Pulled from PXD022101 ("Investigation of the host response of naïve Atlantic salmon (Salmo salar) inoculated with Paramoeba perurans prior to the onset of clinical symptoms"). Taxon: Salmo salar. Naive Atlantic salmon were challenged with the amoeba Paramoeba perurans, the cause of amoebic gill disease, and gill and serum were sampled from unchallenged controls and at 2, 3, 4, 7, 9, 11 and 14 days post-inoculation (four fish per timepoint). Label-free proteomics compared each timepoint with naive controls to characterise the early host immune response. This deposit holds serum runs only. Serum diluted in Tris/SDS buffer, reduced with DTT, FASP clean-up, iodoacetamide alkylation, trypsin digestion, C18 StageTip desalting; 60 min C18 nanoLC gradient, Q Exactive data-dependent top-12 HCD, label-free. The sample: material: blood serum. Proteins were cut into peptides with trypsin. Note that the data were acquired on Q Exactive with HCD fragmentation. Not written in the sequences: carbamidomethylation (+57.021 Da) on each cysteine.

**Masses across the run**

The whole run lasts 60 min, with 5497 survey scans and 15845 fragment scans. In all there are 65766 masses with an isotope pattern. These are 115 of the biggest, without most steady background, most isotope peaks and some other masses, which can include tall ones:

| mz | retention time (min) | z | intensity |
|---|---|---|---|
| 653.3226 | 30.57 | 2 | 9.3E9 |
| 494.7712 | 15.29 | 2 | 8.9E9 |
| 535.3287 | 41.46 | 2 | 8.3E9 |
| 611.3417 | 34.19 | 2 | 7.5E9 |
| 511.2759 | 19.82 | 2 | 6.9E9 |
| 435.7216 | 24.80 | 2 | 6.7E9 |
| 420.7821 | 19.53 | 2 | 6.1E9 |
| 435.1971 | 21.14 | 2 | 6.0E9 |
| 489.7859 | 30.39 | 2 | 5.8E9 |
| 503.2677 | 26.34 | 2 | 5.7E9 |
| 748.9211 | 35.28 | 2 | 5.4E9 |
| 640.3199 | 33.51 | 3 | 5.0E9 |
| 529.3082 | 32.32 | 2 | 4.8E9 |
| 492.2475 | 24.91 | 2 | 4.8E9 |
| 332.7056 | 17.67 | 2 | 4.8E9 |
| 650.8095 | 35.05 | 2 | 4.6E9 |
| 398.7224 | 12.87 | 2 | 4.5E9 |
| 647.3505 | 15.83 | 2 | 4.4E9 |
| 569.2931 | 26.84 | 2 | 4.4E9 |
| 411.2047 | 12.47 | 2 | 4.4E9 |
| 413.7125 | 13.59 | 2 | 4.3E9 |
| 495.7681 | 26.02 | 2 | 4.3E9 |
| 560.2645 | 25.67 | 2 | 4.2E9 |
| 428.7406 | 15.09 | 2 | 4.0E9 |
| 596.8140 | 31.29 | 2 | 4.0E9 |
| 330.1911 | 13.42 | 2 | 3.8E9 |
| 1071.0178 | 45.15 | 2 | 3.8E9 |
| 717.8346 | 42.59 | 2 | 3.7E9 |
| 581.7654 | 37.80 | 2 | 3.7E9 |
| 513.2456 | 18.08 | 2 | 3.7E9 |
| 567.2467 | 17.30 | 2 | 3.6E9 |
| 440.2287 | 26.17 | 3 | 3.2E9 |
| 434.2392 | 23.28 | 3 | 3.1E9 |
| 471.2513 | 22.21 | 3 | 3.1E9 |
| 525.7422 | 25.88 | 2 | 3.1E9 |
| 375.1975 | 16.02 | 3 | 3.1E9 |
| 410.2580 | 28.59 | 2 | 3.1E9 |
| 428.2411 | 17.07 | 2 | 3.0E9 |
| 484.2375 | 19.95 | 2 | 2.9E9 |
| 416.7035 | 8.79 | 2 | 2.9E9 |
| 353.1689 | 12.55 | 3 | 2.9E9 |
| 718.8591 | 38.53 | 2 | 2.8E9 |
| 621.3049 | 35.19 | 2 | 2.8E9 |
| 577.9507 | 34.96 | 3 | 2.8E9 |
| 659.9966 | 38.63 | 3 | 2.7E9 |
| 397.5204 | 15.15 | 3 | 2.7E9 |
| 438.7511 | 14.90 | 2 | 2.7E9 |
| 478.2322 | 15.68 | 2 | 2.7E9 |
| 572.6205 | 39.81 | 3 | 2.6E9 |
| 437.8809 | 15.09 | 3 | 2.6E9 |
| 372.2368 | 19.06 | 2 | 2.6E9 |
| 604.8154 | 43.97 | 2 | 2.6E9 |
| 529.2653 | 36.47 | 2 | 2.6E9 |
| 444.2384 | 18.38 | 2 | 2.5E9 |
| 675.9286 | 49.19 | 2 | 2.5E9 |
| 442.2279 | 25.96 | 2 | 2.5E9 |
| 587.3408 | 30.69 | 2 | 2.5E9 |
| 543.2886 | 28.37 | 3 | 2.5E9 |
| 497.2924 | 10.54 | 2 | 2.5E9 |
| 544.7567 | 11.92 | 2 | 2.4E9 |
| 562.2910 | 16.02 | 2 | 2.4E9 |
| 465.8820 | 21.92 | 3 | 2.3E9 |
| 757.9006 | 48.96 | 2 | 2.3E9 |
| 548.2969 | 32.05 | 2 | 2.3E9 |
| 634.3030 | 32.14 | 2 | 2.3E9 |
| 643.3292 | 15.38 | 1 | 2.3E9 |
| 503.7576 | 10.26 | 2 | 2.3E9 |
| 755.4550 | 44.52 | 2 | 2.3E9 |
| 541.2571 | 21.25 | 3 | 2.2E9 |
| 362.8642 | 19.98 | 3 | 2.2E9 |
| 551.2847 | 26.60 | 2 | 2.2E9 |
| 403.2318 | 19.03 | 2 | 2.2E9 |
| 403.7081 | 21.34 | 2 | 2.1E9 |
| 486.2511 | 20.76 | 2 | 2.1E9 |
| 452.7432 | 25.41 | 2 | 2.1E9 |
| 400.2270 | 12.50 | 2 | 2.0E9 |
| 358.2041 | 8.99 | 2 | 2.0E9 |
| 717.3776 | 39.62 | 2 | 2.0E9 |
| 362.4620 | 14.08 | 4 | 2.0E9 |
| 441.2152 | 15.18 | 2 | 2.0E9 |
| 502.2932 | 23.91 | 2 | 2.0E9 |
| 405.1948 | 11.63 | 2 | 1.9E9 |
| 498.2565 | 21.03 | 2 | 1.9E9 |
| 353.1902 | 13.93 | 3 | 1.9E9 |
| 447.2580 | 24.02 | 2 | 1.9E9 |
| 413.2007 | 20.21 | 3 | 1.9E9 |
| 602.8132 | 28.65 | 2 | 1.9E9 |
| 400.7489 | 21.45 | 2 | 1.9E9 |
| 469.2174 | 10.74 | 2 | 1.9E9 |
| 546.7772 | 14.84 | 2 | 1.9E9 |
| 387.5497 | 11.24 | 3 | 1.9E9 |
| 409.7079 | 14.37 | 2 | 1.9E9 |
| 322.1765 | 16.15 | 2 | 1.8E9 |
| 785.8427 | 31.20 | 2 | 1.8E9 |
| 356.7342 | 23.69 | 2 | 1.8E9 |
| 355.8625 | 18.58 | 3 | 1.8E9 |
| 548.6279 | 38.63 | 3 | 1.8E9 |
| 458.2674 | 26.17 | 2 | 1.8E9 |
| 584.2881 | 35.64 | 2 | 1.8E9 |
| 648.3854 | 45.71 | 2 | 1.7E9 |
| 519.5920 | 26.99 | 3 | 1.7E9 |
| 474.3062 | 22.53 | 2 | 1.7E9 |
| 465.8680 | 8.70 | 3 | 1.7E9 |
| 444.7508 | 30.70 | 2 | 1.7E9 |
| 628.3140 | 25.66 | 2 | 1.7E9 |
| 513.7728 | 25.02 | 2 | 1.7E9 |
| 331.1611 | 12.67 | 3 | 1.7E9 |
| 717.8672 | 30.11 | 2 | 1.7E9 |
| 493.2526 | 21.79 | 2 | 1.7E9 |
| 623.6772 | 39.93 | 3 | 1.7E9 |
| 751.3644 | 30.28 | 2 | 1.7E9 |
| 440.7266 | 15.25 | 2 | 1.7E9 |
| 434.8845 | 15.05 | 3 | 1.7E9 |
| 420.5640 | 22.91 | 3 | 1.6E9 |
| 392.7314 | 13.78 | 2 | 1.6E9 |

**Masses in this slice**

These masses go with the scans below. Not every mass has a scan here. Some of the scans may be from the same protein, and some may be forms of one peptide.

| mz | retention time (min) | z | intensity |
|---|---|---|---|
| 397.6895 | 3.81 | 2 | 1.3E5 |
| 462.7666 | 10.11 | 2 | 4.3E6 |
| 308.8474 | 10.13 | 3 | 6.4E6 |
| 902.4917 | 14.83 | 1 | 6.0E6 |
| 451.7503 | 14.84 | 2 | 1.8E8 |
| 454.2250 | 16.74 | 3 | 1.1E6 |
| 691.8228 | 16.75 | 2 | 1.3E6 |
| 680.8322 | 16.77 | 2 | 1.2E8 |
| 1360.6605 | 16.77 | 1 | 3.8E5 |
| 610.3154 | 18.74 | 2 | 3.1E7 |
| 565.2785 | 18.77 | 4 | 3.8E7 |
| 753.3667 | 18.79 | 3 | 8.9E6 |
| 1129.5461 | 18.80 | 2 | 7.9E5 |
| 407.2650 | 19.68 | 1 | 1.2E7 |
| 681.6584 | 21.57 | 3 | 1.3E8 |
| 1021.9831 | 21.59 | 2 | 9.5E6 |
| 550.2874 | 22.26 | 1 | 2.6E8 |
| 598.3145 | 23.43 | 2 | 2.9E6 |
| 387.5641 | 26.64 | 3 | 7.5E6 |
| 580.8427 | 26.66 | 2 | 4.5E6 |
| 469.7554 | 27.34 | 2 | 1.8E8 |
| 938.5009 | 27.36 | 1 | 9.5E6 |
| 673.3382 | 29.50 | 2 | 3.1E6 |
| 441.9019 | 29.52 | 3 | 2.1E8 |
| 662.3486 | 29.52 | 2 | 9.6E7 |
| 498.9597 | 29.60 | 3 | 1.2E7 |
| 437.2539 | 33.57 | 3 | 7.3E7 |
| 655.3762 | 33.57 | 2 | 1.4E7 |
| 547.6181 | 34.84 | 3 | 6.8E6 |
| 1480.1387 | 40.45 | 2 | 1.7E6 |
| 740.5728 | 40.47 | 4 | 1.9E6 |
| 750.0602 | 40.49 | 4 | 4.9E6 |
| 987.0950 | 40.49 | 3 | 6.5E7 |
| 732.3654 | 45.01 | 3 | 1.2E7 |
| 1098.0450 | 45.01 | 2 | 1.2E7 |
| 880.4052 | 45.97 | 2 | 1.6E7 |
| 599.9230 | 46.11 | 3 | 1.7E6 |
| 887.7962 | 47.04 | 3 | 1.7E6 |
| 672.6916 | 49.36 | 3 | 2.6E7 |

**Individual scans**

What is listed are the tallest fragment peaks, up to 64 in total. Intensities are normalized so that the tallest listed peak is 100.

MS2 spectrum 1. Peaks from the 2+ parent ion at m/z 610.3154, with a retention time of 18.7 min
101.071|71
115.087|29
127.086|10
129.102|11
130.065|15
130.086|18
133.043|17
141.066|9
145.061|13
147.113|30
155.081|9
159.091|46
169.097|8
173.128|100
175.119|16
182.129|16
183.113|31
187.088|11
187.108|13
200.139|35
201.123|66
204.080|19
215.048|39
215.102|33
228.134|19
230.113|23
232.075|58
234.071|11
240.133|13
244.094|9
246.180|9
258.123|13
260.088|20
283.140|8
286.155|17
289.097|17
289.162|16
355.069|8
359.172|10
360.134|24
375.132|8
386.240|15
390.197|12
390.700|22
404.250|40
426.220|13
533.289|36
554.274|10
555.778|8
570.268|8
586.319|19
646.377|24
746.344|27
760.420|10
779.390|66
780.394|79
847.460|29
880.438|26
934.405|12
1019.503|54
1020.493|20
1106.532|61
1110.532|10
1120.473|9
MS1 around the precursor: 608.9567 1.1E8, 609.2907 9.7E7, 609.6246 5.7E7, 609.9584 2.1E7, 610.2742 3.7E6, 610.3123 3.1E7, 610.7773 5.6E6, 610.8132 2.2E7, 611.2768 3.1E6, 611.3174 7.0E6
Labelled peaks: a2 = 173.128; b2 = 201.123; y11 = 1106.532; y10 = 1019.503; y4 = 404.250; y5 = 533.289; b2-H2O = 183.113; y1 = 147.113; y6 = 646.377; internal-SGD = 260.088; y1-NH3 = 130.086; y4-H2O = 386.240; b3-H2O = 240.133; y1-H2O = 129.102; y7 = 760.420; y2 = 246.180
Assignment: ISGDSNLEGTVK, high, 90%
Probably mixed in: ACQVWATQTPQQHNR/3 at m/z 608.96, with y1 = 175.119; b2 = 232.075; y2 = 289.162; b3 = 360.134; y3 = 426.220; y6 = 779.390; y7 = 880.438

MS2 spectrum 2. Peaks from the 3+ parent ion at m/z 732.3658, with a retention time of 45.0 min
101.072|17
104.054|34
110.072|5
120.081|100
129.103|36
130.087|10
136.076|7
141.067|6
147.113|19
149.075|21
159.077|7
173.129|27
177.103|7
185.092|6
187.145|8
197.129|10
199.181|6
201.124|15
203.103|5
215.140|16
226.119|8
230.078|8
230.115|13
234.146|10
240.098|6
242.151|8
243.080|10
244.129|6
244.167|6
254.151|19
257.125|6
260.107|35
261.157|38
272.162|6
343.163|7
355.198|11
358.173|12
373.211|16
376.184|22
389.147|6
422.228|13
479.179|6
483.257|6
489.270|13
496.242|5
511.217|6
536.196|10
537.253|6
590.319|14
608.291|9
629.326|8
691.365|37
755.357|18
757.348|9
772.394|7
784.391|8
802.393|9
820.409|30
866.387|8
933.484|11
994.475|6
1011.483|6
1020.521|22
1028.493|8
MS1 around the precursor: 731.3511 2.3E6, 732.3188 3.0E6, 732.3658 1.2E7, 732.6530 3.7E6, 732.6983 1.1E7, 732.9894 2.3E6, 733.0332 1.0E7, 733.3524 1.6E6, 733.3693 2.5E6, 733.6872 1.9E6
Labelled peaks: imm. F = 120.081; y2 = 261.157; y6 = 691.365; y1-H2O = 129.103; y7 = 820.409; internal-SI-CO = 173.129; y3 = 376.184; y9 = 1020.521; b3-H2O = 254.151; y1 = 147.113; imm. Q = 101.072; internal-IT = 215.140; b4 = 373.211; internal-SI = 201.124; y5 = 590.319; y4 = 489.270; internal-TQ = 230.115; y3-H2O = 358.173; y8 = 933.484; b4-H2O = 355.198; internal-IT-H2O = 197.129; y1-NH3 = 130.087; y7-H2O = 802.393; internal-IT-CO = 187.145; b6 = 629.326; internal-DN = 230.078; internal-QL = 242.151; b2 = 159.077; internal-LDN = 343.163; internal-TT-H2O = 185.092; y2-NH3 = 244.129; b3 = 272.162; b5-H2O = 483.257; internal-QQ = 257.125; a3 = 244.167; b10-NH3 = 1011.483; b2-H2O = 141.067; internal-TT = 203.103
Assignment: ASITQQLDNGFSLETTLDNK, very high, 99%

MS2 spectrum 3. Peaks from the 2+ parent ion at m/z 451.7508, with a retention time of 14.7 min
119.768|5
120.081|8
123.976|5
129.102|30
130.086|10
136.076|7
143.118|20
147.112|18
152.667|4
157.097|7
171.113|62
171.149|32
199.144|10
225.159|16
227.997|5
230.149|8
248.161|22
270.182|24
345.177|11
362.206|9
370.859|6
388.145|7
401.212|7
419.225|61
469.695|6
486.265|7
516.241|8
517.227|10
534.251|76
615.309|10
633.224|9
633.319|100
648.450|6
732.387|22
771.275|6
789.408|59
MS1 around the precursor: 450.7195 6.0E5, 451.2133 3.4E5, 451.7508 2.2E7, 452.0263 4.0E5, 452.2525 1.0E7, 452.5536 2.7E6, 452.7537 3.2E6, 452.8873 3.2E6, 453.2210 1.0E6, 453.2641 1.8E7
Labelled peaks: y6 = 633.319; y5 = 534.251; b2 = 171.113; y4 = 419.225; y8 = 789.408; internal-VV-CO = 171.149; y1-H2O = 129.102; b3 = 270.182; y7 = 732.387; y2 = 248.161; a2 = 143.118; y1 = 147.112; y3-NH3 = 345.177; y5-NH3 = 517.227; y1-NH3 = 130.086; internal-VV = 199.144; y6-H2O = 615.309; y3 = 362.206; y2-H2O = 230.149; y5-H2O = 516.241; internal-DGNT = 388.145; internal-GV = 157.097; y4-H2O = 401.212
Assignment: LGVVDGNTK, very high, 99%

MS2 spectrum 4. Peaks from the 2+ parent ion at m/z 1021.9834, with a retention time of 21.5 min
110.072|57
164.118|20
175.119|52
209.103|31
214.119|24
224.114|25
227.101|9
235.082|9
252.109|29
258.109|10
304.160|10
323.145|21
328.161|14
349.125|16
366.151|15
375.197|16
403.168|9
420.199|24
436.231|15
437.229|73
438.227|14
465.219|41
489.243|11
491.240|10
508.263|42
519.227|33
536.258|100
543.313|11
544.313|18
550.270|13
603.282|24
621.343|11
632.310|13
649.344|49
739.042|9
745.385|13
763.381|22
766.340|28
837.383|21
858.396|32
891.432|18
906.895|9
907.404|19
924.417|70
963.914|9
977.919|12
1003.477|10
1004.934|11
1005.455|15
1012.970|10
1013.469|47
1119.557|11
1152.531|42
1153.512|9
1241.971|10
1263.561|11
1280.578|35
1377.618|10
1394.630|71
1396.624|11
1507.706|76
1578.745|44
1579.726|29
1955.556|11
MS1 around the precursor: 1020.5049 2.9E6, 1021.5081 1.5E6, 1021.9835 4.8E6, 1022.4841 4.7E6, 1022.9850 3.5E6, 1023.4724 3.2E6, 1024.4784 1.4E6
Labelled peaks: b5 = 536.258; y13 = 1507.706; y12 = 1394.630; y8 = 924.417; imm. H = 110.072; y1 = 175.119; b6 = 649.344; parent-NH3 2+ = 1013.469; y14 = 1578.745; a5 = 508.263; y10 = 1152.531; b4 = 465.219; y11 = 1280.578; b5-NH3 = 519.227; y15 2+ = 858.396; internal-HA = 209.103; internal-NH = 252.109; y6 = 766.340; internal-NH-CO = 224.114; y5 = 603.282; b2 = 214.119; b7 = 763.381; y7 = 837.383; internal-NHA = 323.145; b8 = 891.432; y3 = 375.197; y9-H2O = 1005.455; internal-NNH = 366.151; internal-NHAL = 436.231; b3 = 328.161; b6-NH3 = 632.310; b7-H2O = 745.385; b10 = 1119.557; y4 = 489.243; y11-NH3 = 1263.561; a6 = 621.343; y12-NH3 = 1377.618; parent-H2O 2+ = 1012.970; y2 = 304.160; internal-QE = 258.109
Assignment: VNNHALNQEVSAYNNAER, very high, 99%

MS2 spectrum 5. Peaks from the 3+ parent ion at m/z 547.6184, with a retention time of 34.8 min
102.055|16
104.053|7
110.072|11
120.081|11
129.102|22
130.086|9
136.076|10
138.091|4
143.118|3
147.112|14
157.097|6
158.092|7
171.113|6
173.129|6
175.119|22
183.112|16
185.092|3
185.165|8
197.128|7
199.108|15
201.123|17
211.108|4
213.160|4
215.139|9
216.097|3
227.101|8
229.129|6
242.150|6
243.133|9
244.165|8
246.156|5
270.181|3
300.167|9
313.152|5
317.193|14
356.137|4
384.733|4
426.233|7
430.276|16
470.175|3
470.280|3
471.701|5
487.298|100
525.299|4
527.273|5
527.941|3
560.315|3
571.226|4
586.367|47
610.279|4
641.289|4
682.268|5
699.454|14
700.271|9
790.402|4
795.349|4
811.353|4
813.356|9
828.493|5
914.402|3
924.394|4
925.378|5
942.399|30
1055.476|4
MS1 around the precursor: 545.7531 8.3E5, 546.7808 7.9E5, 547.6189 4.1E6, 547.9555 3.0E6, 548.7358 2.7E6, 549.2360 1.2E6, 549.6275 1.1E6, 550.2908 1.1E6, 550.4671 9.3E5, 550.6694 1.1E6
Labelled peaks: y5 = 487.298; y6 = 586.367; b8 = 942.399; y1 = 175.119; internal-VG-CO = 129.102; y4 = 430.276; imm. E = 102.055; y3 = 317.193; y7 = 699.454; imm. H = 110.072; b7 = 813.356; b6 = 700.271; internal-EL = 243.133; y3-NH3 = 300.167; internal-EL-CO = 215.139; internal-IV-CO = 185.165; imm. M = 104.053; y1-NH3 = 158.092; y2-NH3 = 229.129; internal-GLA = 242.150; internal-VG = 157.097; internal-GL = 171.113; y2 = 246.156; b8-NH3 = 925.378; y8 = 828.493; b8 2+ = 471.701; b9 = 1055.476; b8-H2O = 924.394; internal-IV = 213.160; b3 = 356.137; b5 = 571.226; b7-H2O = 795.349; internal-NT = 216.097; internal-GL-CO = 143.118; internal-IVG = 270.181; a8 = 914.402
Assignment: MSHNTELEIVGLAAR, very high, 99%

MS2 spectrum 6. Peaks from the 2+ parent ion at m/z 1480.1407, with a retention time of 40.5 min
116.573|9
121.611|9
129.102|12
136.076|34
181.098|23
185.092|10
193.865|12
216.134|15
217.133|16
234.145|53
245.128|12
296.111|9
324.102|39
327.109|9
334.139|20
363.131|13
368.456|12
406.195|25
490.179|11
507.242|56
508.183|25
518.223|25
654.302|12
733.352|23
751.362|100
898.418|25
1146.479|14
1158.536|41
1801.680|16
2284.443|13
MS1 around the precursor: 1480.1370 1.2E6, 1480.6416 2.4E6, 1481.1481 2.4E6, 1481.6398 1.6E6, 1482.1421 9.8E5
Labelled peaks: y7 = 751.362; y5 = 507.242; y2 = 234.145; y10 = 1158.536; b2 = 324.102; imm. Y = 136.076; internal-PFTGD = 518.223; y8 = 898.418; b4-H2O = 508.183; y4 = 406.195; y7-H2O = 733.352; internal-FP-CO = 217.133; y2-H2O = 216.134; internal-CTT = 363.131; y1-H2O = 129.102; internal-FP = 245.128; y6 = 654.302; a2 = 296.111
Assignment: YCTTLQYSDASSHDTAPYFPFTGDSK, high, 90%

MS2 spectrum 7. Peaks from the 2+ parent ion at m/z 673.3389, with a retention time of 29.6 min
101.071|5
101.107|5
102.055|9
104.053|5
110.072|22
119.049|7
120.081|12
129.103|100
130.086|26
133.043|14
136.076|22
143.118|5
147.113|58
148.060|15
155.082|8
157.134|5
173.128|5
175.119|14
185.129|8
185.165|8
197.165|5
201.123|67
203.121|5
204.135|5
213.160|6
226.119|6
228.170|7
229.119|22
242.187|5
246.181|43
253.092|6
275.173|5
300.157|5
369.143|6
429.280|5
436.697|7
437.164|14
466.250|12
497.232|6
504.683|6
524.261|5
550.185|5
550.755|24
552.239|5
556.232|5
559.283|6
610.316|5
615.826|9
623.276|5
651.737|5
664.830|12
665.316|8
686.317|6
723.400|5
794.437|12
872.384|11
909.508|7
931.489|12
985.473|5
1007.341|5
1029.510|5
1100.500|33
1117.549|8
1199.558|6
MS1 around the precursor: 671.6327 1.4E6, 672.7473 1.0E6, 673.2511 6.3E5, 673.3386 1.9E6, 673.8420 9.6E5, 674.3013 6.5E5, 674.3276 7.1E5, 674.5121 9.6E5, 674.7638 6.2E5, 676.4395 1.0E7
Labelled peaks: y1-H2O = 129.103; a2 = 201.123; y1 = 147.113; y2 = 246.181; b10 = 1100.500; y1-NH3 = 130.086; b10 2+ = 550.755; b2 = 229.119; imm. H = 110.072; parent-NH3 2+ = 664.830; y8 2+ = 466.250; y7 = 794.437; y8 = 931.489; y11 2+ = 615.826; internal-IA = 185.129; y10 = 1117.549; y2-H2O = 228.170; y10 2+ = 559.283; y4 = 497.232; internal-DH = 253.092; b11 = 1199.558; b6 = 623.276; y6 = 723.400; b5 = 552.239; internal-IA-CO = 157.134; y9-NH3 = 1029.510; b3 = 300.157; imm. K = 101.107; y5 = 610.316
Assignment: DIADHAILNDVK with a sodium ion in place of a proton (+21.982 Da) (unlocalised), high, 90%

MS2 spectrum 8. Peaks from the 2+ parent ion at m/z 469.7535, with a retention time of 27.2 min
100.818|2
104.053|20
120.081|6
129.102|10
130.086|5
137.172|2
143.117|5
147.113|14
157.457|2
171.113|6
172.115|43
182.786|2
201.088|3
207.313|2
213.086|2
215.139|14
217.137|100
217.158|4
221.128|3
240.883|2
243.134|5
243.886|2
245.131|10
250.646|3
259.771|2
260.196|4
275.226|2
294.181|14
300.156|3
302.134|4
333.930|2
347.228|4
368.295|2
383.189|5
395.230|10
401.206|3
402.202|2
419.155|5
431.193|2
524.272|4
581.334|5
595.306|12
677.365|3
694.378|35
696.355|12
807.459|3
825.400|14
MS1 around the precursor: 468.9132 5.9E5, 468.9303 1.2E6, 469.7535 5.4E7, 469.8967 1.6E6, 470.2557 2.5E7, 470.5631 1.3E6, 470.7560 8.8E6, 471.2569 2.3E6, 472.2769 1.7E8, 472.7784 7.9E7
Labelled peaks: a2 = 217.137; y6 = 694.378; imm. M = 104.053; y1 = 147.113; y2 = 294.181; y5 = 595.306; b2 = 245.131; y1-H2O = 129.102; y3 = 395.230; imm. F = 120.081; internal-VA = 171.113; y1-NH3 = 130.086; internal-VA-CO = 143.117; internal-AET = 302.134; y4 = 524.272; internal-AE = 201.088; y7 = 807.459; internal-VAE = 300.156; internal-VAET = 401.206
Assignment: MIVAETFK, very high, 99%
Probably mixed in: IEDSFSLK/2 at m/z 469.74, with b2 = 243.134; y2 = 260.196; y3 = 347.228; y5 = 581.334; y6 = 696.355; y7 = 825.400

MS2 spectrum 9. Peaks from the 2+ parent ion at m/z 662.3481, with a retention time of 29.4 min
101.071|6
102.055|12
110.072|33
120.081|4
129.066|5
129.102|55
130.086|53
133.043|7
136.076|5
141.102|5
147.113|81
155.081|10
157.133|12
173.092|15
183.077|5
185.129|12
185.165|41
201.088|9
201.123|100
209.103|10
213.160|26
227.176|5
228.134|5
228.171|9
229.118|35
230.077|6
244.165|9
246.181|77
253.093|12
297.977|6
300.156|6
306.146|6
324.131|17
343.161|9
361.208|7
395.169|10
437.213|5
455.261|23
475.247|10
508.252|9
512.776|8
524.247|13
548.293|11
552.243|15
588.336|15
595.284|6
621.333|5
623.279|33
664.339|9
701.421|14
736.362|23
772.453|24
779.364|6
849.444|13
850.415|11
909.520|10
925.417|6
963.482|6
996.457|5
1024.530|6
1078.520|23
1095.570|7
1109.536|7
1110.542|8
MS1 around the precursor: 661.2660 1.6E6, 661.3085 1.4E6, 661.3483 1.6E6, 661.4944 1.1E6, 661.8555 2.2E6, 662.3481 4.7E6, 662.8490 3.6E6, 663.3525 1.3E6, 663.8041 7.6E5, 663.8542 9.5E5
Compared with scan 7, the neutral mass is about 21.98 Da lighter. The peaks in common include that scan's b2, b3, b5, b6, y1 and y2. Moved by the same mass: that scan's b10 to 1078.520, y4 to 475.247, y5 to 588.336, y6 to 701.421, y7 to 772.453.
Labelled peaks: a2 = 201.123; y1 = 147.113; y2 = 246.181; y1-H2O = 129.102; y1-NH3 = 130.086; b2 = 229.118; b6 = 623.279; imm. H = 110.072; y7 = 772.453; y8 2+ = 455.261; b7 = 736.362; b10 = 1078.520; internal-ADH = 324.131; y5 = 588.336; b5 = 552.243; y6 = 701.421; a5 = 524.247; b8 = 849.444; internal-IA = 185.129; internal-DH = 253.093; internal-IA-CO = 157.133; y10 2+ = 548.293; internal-HA = 209.103; internal-ADHA = 395.169; y4 = 475.247; y8 = 909.520; y2-H2O = 228.171; internal-LND = 343.161; y9 2+ = 512.776; y10 = 1095.570; y3 = 361.208; internal-ND = 230.077; y9 = 1024.530; a6 = 595.284; b3 = 300.156; b9 = 963.482; internal-IADH = 437.213; internal-IL = 227.176; internal-LN = 228.134
Assignment: DIADHAILNDVK, very high, 99%

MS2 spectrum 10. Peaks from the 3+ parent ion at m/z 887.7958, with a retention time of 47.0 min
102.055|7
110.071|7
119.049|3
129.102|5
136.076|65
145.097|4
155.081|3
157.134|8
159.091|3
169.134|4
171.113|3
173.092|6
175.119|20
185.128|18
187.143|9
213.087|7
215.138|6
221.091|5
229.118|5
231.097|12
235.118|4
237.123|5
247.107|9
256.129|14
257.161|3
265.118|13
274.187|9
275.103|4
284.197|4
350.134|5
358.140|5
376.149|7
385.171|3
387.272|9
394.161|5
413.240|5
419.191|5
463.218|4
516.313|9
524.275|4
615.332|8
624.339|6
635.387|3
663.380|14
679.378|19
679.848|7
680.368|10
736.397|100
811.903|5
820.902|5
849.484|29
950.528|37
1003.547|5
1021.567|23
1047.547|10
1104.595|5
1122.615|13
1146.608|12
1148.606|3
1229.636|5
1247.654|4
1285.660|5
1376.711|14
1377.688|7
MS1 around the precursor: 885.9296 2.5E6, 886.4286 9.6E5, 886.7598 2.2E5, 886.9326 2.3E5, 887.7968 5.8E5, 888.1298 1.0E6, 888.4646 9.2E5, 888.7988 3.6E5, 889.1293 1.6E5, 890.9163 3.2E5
Labelled peaks: y6 = 736.397; imm. Y = 136.076; y8 = 950.528; y7 = 849.484; y9 = 1021.567; y1 = 175.119; y5 = 679.378; b2 = 185.128; b13 = 1376.711; b6 = 663.380; internal-PTG = 256.129; y10 = 1122.615; internal-YT = 265.118; b11 = 1146.608; internal-TE = 231.097; b10 = 1047.547; y4 = 516.313; internal-TI-CO = 187.143; y2 = 274.187; y3 = 387.272; internal-YT-H2O = 247.107; a2 = 157.134; b12-H2O 2+ = 615.332; internal-TE-H2O = 213.087; imm. E = 102.055; imm. H = 110.071; internal-TEY-H2O = 376.149; b13-H2O 2+ = 679.848; internal-TA = 173.092; b12 2+ = 624.339; internal-TI = 215.138; b12-H2O = 1229.636; internal-TEY = 394.161; internal-YT-CO = 237.123; b4 = 413.240; y9-H2O = 1003.547; b15 2+ = 820.902; internal-GYE = 350.134; internal-VE = 229.118; y10-H2O = 1104.595; internal-GY = 221.091; b15-H2O 2+ = 811.903; internal-HP = 235.118; b3 = 284.197; internal-IGYE = 463.218; internal-TA-CO = 145.097; b10 2+ = 524.275; b12 = 1247.654; internal-PTGE = 385.171; internal-TA-H2O = 155.081; y2-NH3 = 257.161; a6 = 635.387; internal-AV = 171.113
Assignment: LAVELHPTGEVTEYTATIGYEIVR, very high, 99%

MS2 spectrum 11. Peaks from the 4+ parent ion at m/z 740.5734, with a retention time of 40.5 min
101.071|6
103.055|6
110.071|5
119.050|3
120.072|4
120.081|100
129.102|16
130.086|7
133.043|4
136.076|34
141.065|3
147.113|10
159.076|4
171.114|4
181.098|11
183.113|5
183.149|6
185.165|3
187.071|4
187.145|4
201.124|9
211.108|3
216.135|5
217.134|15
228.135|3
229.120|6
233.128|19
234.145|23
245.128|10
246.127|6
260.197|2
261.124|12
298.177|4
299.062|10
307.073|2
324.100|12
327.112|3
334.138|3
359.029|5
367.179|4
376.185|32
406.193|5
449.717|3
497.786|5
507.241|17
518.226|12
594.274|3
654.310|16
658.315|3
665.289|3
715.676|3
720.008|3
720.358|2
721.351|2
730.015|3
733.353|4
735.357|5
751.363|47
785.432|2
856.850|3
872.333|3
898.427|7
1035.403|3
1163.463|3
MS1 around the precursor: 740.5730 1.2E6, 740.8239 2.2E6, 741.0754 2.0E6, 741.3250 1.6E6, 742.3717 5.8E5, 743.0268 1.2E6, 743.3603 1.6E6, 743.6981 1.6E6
The same neutral mass as scan 6, in a different charge state and at about the same time. The peaks in common include that scan's b2, y2, y4, y5, y6, y7 and y8.
Labelled peaks: imm. F = 120.081; y7 = 751.363; imm. Y = 136.076; y7 2+ = 376.185; y2 = 234.145; internal-PY-CO = 233.128; y5 = 507.241; y6 = 654.310; y1-H2O = 129.102; internal-FP-CO = 217.134; internal-PFTGD = 518.226; b2 = 324.100; internal-PY = 261.124; y1 = 147.113; internal-FP = 245.128; y1-NH3 = 130.086; y8 = 898.427; imm. Q = 101.071; y2-H2O = 216.135; y4 = 406.193; imm. H = 110.071; imm. C(cam) = 133.043; internal-AS = 159.076; internal-DA = 187.071; y7-H2O = 733.353; y7-H2O 2+ = 367.179; y8 2+ = 449.717; internal-AS-H2O = 141.065; b15-H2O 2+ = 856.850
Assignment: YCTTLQYSDASSHDTAPYFPFTGDSK, high, 90%

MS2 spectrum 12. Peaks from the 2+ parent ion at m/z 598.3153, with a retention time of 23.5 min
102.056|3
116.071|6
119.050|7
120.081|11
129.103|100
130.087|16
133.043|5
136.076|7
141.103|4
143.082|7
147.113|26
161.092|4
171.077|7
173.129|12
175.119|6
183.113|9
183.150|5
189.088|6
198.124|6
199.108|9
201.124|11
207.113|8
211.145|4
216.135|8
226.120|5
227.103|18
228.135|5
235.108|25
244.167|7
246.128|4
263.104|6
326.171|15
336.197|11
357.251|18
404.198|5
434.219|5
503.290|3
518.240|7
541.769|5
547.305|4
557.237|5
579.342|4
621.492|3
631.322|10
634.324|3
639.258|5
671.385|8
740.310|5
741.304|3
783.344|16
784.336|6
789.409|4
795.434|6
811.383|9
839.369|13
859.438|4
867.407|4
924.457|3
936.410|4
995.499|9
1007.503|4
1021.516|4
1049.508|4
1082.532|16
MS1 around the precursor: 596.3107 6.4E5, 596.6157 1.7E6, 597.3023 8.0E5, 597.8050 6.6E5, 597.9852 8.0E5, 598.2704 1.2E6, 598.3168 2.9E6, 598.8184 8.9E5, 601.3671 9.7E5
Labelled peaks: y1-H2O = 129.103; y1 = 147.113; y3 = 357.251; y1-NH3 = 130.087; y10 = 1082.532; b8 = 839.369; a2 = 173.129; b2 = 201.124; y9 = 995.499; a8 = 811.383; b2-H2O = 183.113; a3 = 244.167; y7 = 795.434; b6 = 639.258; b7 = 740.310; y10 2+ = 541.769; a10 = 1021.516; b10 = 1049.508; imm. E = 102.056; y8 = 924.457
Assignment: ISAETDTVPLK, carrying a sodium ion in place of a proton (+21.982 Da) at an undetermined site, high, 90%

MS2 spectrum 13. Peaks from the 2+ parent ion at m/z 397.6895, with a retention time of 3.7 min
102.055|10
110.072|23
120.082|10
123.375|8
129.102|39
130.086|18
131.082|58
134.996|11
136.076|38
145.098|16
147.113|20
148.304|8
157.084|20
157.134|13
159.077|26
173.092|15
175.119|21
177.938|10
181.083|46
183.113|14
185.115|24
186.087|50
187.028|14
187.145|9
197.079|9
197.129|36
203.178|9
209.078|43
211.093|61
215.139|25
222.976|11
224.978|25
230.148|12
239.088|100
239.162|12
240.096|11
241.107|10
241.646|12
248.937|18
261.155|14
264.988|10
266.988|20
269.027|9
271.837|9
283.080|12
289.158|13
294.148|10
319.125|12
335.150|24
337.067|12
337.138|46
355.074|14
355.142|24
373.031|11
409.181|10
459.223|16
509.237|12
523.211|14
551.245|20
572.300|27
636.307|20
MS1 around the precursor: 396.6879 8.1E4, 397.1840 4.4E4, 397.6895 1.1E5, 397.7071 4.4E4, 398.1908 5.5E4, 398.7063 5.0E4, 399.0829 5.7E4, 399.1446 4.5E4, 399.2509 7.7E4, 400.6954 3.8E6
Labelled peaks: a2 = 131.082; y1-H2O = 129.102; y5-CH4SO = 572.300; b2 = 159.077; y5 = 636.307; y1 = 147.113; y1-NH3 = 130.086; y4-CH4SO = 459.223; y4 = 523.211; y2-CH4SO = 230.148; y3 = 409.181; y2 = 294.148
Assignment: SALNDM(ox)K, high, 90%

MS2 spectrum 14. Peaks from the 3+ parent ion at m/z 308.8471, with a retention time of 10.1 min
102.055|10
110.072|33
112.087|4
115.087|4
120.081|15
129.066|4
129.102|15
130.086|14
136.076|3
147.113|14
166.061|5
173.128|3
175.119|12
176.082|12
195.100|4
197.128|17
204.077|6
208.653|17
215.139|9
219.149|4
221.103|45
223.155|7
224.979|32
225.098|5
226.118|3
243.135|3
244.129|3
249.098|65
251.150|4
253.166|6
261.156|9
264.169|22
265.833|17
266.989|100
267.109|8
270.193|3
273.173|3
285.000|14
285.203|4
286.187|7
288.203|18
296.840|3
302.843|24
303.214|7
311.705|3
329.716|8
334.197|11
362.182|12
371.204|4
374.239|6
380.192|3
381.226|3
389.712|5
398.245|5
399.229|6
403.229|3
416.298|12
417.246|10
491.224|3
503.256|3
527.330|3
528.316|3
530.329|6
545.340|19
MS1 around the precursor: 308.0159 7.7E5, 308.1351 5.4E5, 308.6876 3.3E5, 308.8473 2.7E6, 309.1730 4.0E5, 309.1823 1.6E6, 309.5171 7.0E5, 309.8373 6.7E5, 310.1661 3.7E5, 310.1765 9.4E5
Labelled peaks: b2-H2O = 249.098; imm. H = 110.072; parent-H2O 3+ = 302.843; y4-H2O 2+ = 264.169; y4 = 545.340; y6 3+ = 265.833; y1-H2O = 129.102; y1 = 147.113; y1-NH3 = 130.086; b3-H2O = 362.182; a1 = 102.055; y5 2+ = 329.716; b2 = 267.109; b6 2+ = 389.712; y6 2+ = 398.245; imm. R-NH3 = 112.087; b3 = 380.192; y4-H2O = 527.330; y4 2+ = 273.173; y4-NH3 = 528.316
Assignment: EHLREIK, high, 90%

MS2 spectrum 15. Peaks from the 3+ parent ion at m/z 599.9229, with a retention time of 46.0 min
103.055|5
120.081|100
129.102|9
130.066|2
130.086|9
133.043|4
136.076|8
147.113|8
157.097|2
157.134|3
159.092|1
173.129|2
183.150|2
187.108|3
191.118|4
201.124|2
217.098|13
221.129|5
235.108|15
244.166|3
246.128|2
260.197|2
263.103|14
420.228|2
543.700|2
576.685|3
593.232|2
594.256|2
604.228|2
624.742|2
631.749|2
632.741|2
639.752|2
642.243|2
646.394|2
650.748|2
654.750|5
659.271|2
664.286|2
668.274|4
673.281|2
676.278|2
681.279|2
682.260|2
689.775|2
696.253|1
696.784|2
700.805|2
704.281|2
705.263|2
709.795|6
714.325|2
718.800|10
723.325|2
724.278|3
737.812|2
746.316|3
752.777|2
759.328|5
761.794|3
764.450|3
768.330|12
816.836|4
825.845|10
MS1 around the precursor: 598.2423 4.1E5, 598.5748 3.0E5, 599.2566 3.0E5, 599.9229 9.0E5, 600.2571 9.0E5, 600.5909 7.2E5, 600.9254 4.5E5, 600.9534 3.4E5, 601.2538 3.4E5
Labelled peaks: imm. F = 120.081; a2 = 235.108; b2 = 263.103; y13 2+ = 768.330; y12 2+ = 718.800; y14 2+ = 825.845; y1-NH3 = 130.086; y1-H2O = 129.102; y1 = 147.113; y12-H2O 2+ = 709.795; y13-H2O 2+ = 759.328; imm. C(cam) = 133.043; y11 2+ = 668.274; y14-H2O 2+ = 816.836; y5 = 646.394; internal-VT = 201.124; y2 = 260.197; internal-VT-CO = 173.129; y3 = 420.228; y11-H2O 2+ = 659.271
Assignment: FDVTGSCSMELLCIK + a calcium ion in place of two protons (+37.947 Da) (site open), high, 90%

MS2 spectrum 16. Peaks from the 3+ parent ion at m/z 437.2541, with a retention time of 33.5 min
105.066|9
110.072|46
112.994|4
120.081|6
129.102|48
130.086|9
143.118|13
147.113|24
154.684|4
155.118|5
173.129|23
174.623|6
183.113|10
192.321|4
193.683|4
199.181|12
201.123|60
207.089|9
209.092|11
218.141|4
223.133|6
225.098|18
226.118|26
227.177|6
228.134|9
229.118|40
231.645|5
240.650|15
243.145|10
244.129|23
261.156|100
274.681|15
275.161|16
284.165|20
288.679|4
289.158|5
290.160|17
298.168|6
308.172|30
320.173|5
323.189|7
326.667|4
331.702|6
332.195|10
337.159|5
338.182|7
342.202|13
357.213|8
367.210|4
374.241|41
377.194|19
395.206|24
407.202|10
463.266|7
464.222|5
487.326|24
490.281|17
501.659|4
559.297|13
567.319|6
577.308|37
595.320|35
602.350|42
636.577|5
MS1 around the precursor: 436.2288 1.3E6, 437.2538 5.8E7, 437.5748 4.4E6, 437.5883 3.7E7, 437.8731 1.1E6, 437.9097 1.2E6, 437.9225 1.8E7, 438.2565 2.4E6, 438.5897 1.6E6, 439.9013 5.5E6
Labelled peaks: y2 = 261.156; internal-SI = 201.123; y1-H2O = 129.102; imm. H = 110.072; y5 = 602.350; y3 = 374.241; internal-ID = 229.118; b6-H2O = 577.308; b6 = 595.320; b3 = 308.172; y4 = 487.326; b4 = 395.206; y1 = 147.113; internal-SI-CO = 173.129; y2-NH3 = 244.129; b4-H2O = 377.194; internal-HS = 225.098; b5-H2O = 490.281; b3-H2O = 290.160; a2 = 143.118; internal-IDL = 342.202; internal-LI-CO = 199.181; internal-SI-H2O = 183.113; y2-H2O = 243.145; y1-NH3 = 130.086; internal-HS-H2O = 207.089; internal-IN = 228.134; y3-NH3 = 357.213; internal-IHS = 338.182; internal-LI = 227.177; internal-IHS-H2O = 320.173; b6-H2O 2+ = 289.158; a4 = 367.210
Assignment: GIHSISIDLINK, very high, 99%

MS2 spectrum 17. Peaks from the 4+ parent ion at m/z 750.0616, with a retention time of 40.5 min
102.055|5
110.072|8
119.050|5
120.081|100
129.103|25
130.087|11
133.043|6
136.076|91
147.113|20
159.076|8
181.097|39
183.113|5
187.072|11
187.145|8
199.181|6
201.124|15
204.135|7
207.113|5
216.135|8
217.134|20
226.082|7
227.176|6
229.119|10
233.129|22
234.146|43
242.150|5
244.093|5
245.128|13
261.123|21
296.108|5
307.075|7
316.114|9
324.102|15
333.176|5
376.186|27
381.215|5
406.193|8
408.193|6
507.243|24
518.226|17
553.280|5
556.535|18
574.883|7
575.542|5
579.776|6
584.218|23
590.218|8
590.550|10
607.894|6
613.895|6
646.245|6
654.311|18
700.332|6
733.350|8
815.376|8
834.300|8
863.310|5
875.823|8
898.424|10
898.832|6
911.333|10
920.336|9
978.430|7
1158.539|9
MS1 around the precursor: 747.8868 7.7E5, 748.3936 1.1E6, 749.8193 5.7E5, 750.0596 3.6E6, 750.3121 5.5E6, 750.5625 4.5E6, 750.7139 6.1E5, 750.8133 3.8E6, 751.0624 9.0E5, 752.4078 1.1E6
Labelled peaks: imm. F = 120.081; imm. Y = 136.076; y2 = 234.146; y7 2+ = 376.186; y1-H2O = 129.103; y5 = 507.243; internal-PY-CO = 233.129; internal-PY = 261.123; internal-FP-CO = 217.134; y1 = 147.113; y6 = 654.311; internal-PFTGD = 518.226; b2 = 324.102; internal-FP = 245.128; y1-NH3 = 130.087; y8 = 898.424; b16-H2O 2+ = 911.333; y10 = 1158.539; b16 2+ = 920.336; b14 2+ = 834.300; imm. H = 110.072; y7-H2O = 733.350; y2-H2O = 216.135; b15-H2O 2+ = 875.823; y4 = 406.193; internal-AS = 159.076; imm. C(cam) = 133.043; y10 2+ = 579.776; internal-PYF = 408.193; a2 = 296.108; internal-LQ = 242.150
Assignment: YCTTLQYSDASSHDTAPYFPFTGDSK with a potassium ion in place of a proton (+37.956 Da); the site is not settled, low, 40%

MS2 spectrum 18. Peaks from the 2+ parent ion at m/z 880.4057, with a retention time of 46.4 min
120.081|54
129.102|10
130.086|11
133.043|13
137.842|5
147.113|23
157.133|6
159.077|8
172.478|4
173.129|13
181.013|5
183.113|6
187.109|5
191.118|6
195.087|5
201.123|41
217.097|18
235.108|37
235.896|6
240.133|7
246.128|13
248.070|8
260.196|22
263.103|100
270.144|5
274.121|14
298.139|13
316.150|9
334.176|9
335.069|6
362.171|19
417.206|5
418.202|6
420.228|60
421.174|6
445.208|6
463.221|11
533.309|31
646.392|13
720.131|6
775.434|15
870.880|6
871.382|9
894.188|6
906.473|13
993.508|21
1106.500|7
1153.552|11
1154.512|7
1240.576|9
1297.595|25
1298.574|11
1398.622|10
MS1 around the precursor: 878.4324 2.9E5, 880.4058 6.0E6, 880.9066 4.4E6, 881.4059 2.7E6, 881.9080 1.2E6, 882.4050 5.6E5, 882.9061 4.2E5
Relative to scan 15, the neutral mass is about 37.95 Da lighter. The peaks in common include scan 15's b2, y1, y2, y3 and y5.
Labelled peaks: b2 = 263.103; y3 = 420.228; imm. F = 120.081; internal-VT = 201.123; a2 = 235.108; y4 = 533.309; y11 = 1297.595; y1 = 147.113; y2 = 260.196; y8 = 993.508; b3 = 362.171; y6 = 775.434; internal-LC = 274.121; imm. C(cam) = 133.043; y7 = 906.473; y5 = 646.392; internal-DVT-H2O = 298.139; internal-LC-CO = 246.128; internal-VT-CO = 173.129; b4 = 463.221; y1-NH3 = 130.086; y9 = 1153.552; y1-H2O = 129.102; y12 = 1398.622; y10 = 1240.576; a3 = 334.176; internal-DVT = 316.150; internal-SC = 248.070; internal-TG = 159.077; b4-H2O = 445.208; internal-VT-H2O = 183.113
Assignment: FDVTGSCSMELLCIK, very high, 99%

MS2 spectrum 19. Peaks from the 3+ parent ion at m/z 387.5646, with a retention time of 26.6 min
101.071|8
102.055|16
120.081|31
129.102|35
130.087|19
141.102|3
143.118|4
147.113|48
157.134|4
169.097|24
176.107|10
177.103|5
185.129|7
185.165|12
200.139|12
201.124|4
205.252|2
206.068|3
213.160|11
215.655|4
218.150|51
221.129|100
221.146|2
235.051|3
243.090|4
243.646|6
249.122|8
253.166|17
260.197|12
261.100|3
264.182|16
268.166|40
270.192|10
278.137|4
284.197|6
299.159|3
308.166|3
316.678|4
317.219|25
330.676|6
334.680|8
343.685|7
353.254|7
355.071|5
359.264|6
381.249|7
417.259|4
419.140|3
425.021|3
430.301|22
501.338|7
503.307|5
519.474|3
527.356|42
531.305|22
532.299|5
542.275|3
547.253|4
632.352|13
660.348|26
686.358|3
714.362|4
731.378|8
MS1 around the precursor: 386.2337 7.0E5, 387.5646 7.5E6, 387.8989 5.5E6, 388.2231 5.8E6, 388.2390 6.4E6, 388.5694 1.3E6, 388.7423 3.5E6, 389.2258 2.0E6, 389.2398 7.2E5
Labelled peaks: y2 = 218.150; y1 = 147.113; y1-H2O = 129.102; imm. F = 120.081; b5 = 660.348; y3 = 317.219; y4 = 430.301; b4 = 531.305; y1-NH3 = 130.087; b2-NH3 = 253.166; imm. E = 102.055; a5 = 632.352; y2-H2O = 200.139; b2 = 270.192; b6 = 731.378; y5 = 501.338; internal-ALV = 284.197; b5 2+ = 330.676; a4 = 503.307; y4 2+ = 215.655; b6-NH3 = 714.362; b3 = 417.259; y2-NH3 = 201.124
Assignment: LRFNEALVAK, very high, 99%

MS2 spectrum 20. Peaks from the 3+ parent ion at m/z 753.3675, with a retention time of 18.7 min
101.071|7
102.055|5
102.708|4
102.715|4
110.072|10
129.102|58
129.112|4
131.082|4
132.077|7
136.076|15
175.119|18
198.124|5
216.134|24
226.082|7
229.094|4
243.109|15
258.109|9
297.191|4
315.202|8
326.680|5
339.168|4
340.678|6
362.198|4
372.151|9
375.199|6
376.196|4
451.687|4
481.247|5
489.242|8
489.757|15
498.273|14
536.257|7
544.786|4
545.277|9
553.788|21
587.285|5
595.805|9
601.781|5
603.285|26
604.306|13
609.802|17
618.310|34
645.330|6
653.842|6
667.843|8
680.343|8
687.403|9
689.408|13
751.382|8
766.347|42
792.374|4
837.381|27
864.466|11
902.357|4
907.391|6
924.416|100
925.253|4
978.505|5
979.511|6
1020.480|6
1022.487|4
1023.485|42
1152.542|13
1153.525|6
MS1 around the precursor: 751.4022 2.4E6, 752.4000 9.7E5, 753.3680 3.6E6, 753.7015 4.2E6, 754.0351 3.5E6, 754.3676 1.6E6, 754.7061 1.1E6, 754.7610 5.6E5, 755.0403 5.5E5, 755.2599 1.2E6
Compared with scan 4, the neutral mass is about 215.13 Da heavier. The peaks in common include scan 4's y1, y3, y4, y5, y6, y7 and y8. Moved by the same mass: scan 4's b4 to 680.343 (b6 here), b5 to 751.382 (b7 here), b6 to 864.466 (b8 here), b7 to 978.505 (b9 here).
Labelled peaks: y8 = 924.416; y6 = 766.347; y9 = 1023.485; b11 2+ = 618.310; y7 = 837.381; y5 = 603.285; b2 = 216.134; b10 2+ = 553.788; y1 = 175.119; b11-NH3 2+ = 609.802; internal-NQ = 243.109; b9 2+ = 489.757; imm. Y = 136.076; b8 = 864.466; imm. H = 110.072; b10-NH3 2+ = 545.277; internal-NQE = 372.151; internal-QE = 258.109; y4 = 489.242; b6 = 680.343; b3 = 315.202; b12 2+ = 667.843; b7 = 751.382; imm. Q = 101.071; y8-NH3 = 907.391; b6 2+ = 340.678; y3 = 375.199; b2-H2O = 198.124; imm. E = 102.055; b9-NH3 2+ = 481.247; b9 = 978.505; b10-H2O 2+ = 544.786; b3-H2O = 297.191; internal-NN = 229.094; b7 2+ = 376.196
Assignment: SKVNNHALNQEVSAYNNAER, very high, 99%

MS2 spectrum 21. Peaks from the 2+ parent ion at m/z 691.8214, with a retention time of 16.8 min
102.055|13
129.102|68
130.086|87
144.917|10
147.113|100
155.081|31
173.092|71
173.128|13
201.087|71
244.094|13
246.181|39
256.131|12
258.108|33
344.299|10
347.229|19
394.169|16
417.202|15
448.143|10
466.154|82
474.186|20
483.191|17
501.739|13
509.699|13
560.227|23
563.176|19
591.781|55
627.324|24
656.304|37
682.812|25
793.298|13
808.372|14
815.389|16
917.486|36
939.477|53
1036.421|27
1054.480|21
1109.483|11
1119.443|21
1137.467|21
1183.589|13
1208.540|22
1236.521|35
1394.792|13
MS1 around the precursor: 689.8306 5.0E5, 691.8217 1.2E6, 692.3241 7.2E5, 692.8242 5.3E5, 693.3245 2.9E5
Labelled peaks: y1 = 147.113; y1-NH3 = 130.086; b5 = 466.154; a2 = 173.092; b2 = 201.087; y1-H2O = 129.102; y12 2+ = 591.781; y2 = 246.181; y13 2+ = 656.304; y9 = 917.486; b3 = 258.108; b11 = 1036.421; parent-H2O 2+ = 682.812; b12 = 1137.467; y3 = 347.229; b8 = 793.298; imm. E = 102.055; b5-H2O = 448.143
Assignment: AEGADPTEATATVK with a sodium ion in place of a proton (+21.982 Da) (unlocalised), high, 90%

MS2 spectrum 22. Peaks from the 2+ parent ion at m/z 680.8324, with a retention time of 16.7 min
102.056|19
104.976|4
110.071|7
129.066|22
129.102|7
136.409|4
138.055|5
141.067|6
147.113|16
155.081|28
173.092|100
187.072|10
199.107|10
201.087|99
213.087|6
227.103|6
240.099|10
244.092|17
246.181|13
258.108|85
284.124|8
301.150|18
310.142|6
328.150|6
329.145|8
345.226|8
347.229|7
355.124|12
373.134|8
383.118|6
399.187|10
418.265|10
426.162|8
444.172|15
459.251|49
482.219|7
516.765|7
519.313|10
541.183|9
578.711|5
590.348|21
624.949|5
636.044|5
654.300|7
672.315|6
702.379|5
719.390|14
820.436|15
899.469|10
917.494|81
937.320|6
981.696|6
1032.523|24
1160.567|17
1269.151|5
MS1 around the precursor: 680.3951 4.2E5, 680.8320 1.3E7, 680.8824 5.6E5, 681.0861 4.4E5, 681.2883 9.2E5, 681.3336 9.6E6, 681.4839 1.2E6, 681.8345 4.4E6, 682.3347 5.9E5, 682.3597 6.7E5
Relative to scan 21, this peptide measures about 21.98 Da lighter. Shared peaks include that scan's b2, b3, y1, y2, y3 and y9. Shifted by that mass: scan 21's b5 to 444.172.
Labelled peaks: a2 = 173.092; b2 = 201.087; b3 = 258.108; y9 = 917.494; y9 2+ = 459.251; y10 = 1032.523; internal-GA = 129.066; y6 = 590.348; imm. E = 102.056; a4 = 301.150; internal-GAD = 244.092; y1 = 147.113; y8 = 820.436; b5 = 444.172; y7 = 719.390; y2 = 246.181; y4 = 418.265; internal-PTEA = 399.187; internal-PT = 199.107; y5 = 519.313; b3-H2O = 240.099; internal-EG = 187.072; internal-EGAD = 373.134; b4 = 329.145; internal-ADP = 284.124; b5-H2O = 426.162; y3 = 347.229; y1-H2O = 129.102; y10 2+ = 516.765; internal-PTE = 328.150; internal-PTE-H2O = 310.142; internal-DP = 213.087; parent-NH3 2+ = 672.315
Assignment: AEGADPTEATATVK, very high, 99%

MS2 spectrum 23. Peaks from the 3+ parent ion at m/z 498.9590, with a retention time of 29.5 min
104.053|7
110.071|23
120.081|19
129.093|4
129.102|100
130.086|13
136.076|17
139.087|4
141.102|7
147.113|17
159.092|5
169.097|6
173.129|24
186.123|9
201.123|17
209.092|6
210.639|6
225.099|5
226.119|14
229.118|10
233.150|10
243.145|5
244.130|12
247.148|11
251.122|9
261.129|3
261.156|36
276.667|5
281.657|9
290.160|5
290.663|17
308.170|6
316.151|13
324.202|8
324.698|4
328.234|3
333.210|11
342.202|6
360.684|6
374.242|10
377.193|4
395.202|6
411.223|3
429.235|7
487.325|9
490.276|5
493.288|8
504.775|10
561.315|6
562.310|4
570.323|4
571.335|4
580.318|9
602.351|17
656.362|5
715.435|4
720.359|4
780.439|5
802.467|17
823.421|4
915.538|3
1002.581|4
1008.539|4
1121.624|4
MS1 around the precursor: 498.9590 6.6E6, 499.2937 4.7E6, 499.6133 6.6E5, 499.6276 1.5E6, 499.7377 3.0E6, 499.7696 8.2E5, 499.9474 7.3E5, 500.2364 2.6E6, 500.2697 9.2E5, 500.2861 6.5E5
Compared with scan 16, the neutral mass is about 185.11 Da heavier. Recurring here: that scan's y1, y2, y3, y4 and y5. Moved by the same mass: scan 16's b3 to 493.288 (b5 here), b4 to 580.318 (b6 here), b6 to 780.439 (b8 here).
Labelled peaks: y1-H2O = 129.102; y2 = 261.156; internal-SI-CO = 173.129; imm. H = 110.071; b6 2+ = 290.663; internal-SI = 201.123; y1 = 147.113; y5 = 602.351; y7 = 802.467; b3-NH3 = 226.119; y1-NH3 = 130.086; internal-SID = 316.151; y2-NH3 = 244.130; b5 2+ = 247.148; y3 = 374.242; internal-ID = 229.118; b10 2+ = 504.775; b6-H2O 2+ = 281.657; b2 = 186.123; y4 = 487.325; b6 = 580.318; b5 = 493.288; internal-ISID = 429.235; b11 2+ = 561.315; b2-NH3 = 169.097; internal-GIH = 308.170; internal-IDL = 342.202; internal-GIHS = 395.202; b3 = 243.145; b8 = 780.439; internal-HS = 225.099; y6 = 715.435; y10 2+ = 570.323; y9 = 1002.581; b6-H2O = 562.310; b11 = 1121.624; b10 = 1008.539
Assignment: GKGIHSISIDLINK, very high, 99%

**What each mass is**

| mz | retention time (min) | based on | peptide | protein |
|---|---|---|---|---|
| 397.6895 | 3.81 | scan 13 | SALNDM(ox)K | apobb.1 |
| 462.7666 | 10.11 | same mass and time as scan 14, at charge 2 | EHLREIK | apobb.1 |
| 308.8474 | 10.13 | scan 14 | EHLREIK | apobb.1 |
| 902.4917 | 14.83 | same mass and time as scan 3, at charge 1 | LGVVDGNTK | apobb.1 |
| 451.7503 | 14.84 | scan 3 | LGVVDGNTK | apobb.1 |
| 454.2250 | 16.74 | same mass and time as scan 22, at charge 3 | AEGADPTEATATVK | apobb.1 |
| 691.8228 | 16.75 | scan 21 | AEGADPTEATATVK plus a sodium ion in place of a proton (+21.982 Da), site not determined | apobb.1 |
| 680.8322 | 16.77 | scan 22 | AEGADPTEATATVK | apobb.1 |
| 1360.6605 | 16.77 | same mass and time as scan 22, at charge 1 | AEGADPTEATATVK | apobb.1 |
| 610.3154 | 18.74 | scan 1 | ISGDSNLEGTVK | apobb.1 |
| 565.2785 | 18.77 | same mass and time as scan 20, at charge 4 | SKVNNHALNQEVSAYNNAER | apobb.1 |
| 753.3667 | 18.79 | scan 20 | SKVNNHALNQEVSAYNNAER | apobb.1 |
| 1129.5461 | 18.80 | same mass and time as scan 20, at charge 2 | SKVNNHALNQEVSAYNNAER | apobb.1 |
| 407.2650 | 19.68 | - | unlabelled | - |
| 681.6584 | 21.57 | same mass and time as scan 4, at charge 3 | VNNHALNQEVSAYNNAER | apobb.1 |
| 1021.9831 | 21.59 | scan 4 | VNNHALNQEVSAYNNAER | apobb.1 |
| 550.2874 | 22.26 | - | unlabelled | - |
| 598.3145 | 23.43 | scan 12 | ISAETDTVPLK, carrying a sodium ion in place of a proton (+21.982 Da) at an undetermined site | apobb.1 |
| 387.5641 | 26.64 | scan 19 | LRFNEALVAK | apobb.1 |
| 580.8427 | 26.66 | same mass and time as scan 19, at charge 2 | LRFNEALVAK | apobb.1 |
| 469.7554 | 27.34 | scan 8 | MIVAETFK | apobb.1 |
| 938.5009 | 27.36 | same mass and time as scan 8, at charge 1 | MIVAETFK | apobb.1 |
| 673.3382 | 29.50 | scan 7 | DIADHAILNDVK, carrying a sodium ion in place of a proton (+21.982 Da) at an undetermined site | apobb.1 |
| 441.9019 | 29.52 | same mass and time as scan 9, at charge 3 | DIADHAILNDVK | apobb.1 |
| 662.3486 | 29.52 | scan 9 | DIADHAILNDVK | apobb.1 |
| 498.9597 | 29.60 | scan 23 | GKGIHSISIDLINK | apobb.1 |
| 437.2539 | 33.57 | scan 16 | GIHSISIDLINK | apobb.1 |
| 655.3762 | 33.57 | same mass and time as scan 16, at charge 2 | GIHSISIDLINK | apobb.1 |
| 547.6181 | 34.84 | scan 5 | MSHNTELEIVGLAAR | apobb.1 |
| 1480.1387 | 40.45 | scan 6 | YCTTLQYSDASSHDTAPYFPFTGDSK | apobb.1 |
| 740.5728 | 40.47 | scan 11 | YCTTLQYSDASSHDTAPYFPFTGDSK | apobb.1 |
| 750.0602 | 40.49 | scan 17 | YCTTLQYSDASSHDTAPYFPFTGDSK plus a potassium ion in place of a proton (+37.956 Da), site not determined (only a guess) | apobb.1, if the peptide is right |
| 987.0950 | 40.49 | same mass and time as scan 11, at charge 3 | YCTTLQYSDASSHDTAPYFPFTGDSK | apobb.1 |
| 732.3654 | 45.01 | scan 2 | ASITQQLDNGFSLETTLDNK | apobb.1 |
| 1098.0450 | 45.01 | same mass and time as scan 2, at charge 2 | ASITQQLDNGFSLETTLDNK | apobb.1 |
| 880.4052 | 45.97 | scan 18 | FDVTGSCSMELLCIK | apobb.1 |
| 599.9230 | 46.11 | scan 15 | FDVTGSCSMELLCIK with a calcium ion in place of two protons (+37.947 Da) (unlocalised) | apobb.1 |
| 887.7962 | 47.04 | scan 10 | LAVELHPTGEVTEYTATIGYEIVR | apobb.1 |
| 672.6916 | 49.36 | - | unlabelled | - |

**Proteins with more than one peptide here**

- Scans 1, 2, 3, 4, 5, 6, 7, 8, 9, 10, 11, 12, 13, 14, 15, 16, 18, 19, 20, 21, 22 and 23: 18 peptides of Apolipoprotein B-100 isoform X1 (apobb.1, A0A1S3M8X5). These scans cover residues 949-998, 1016-1029, 1054-1076, 1345-1359, 1445-1456, 1650-1656, 1770-1784, 1854-1873, 1891-1910, 2349-2355, 2365-2376, 2664-2671, 2797-2807 and 2896-2905 of its 3630 residues. Scan 17 may belong here too.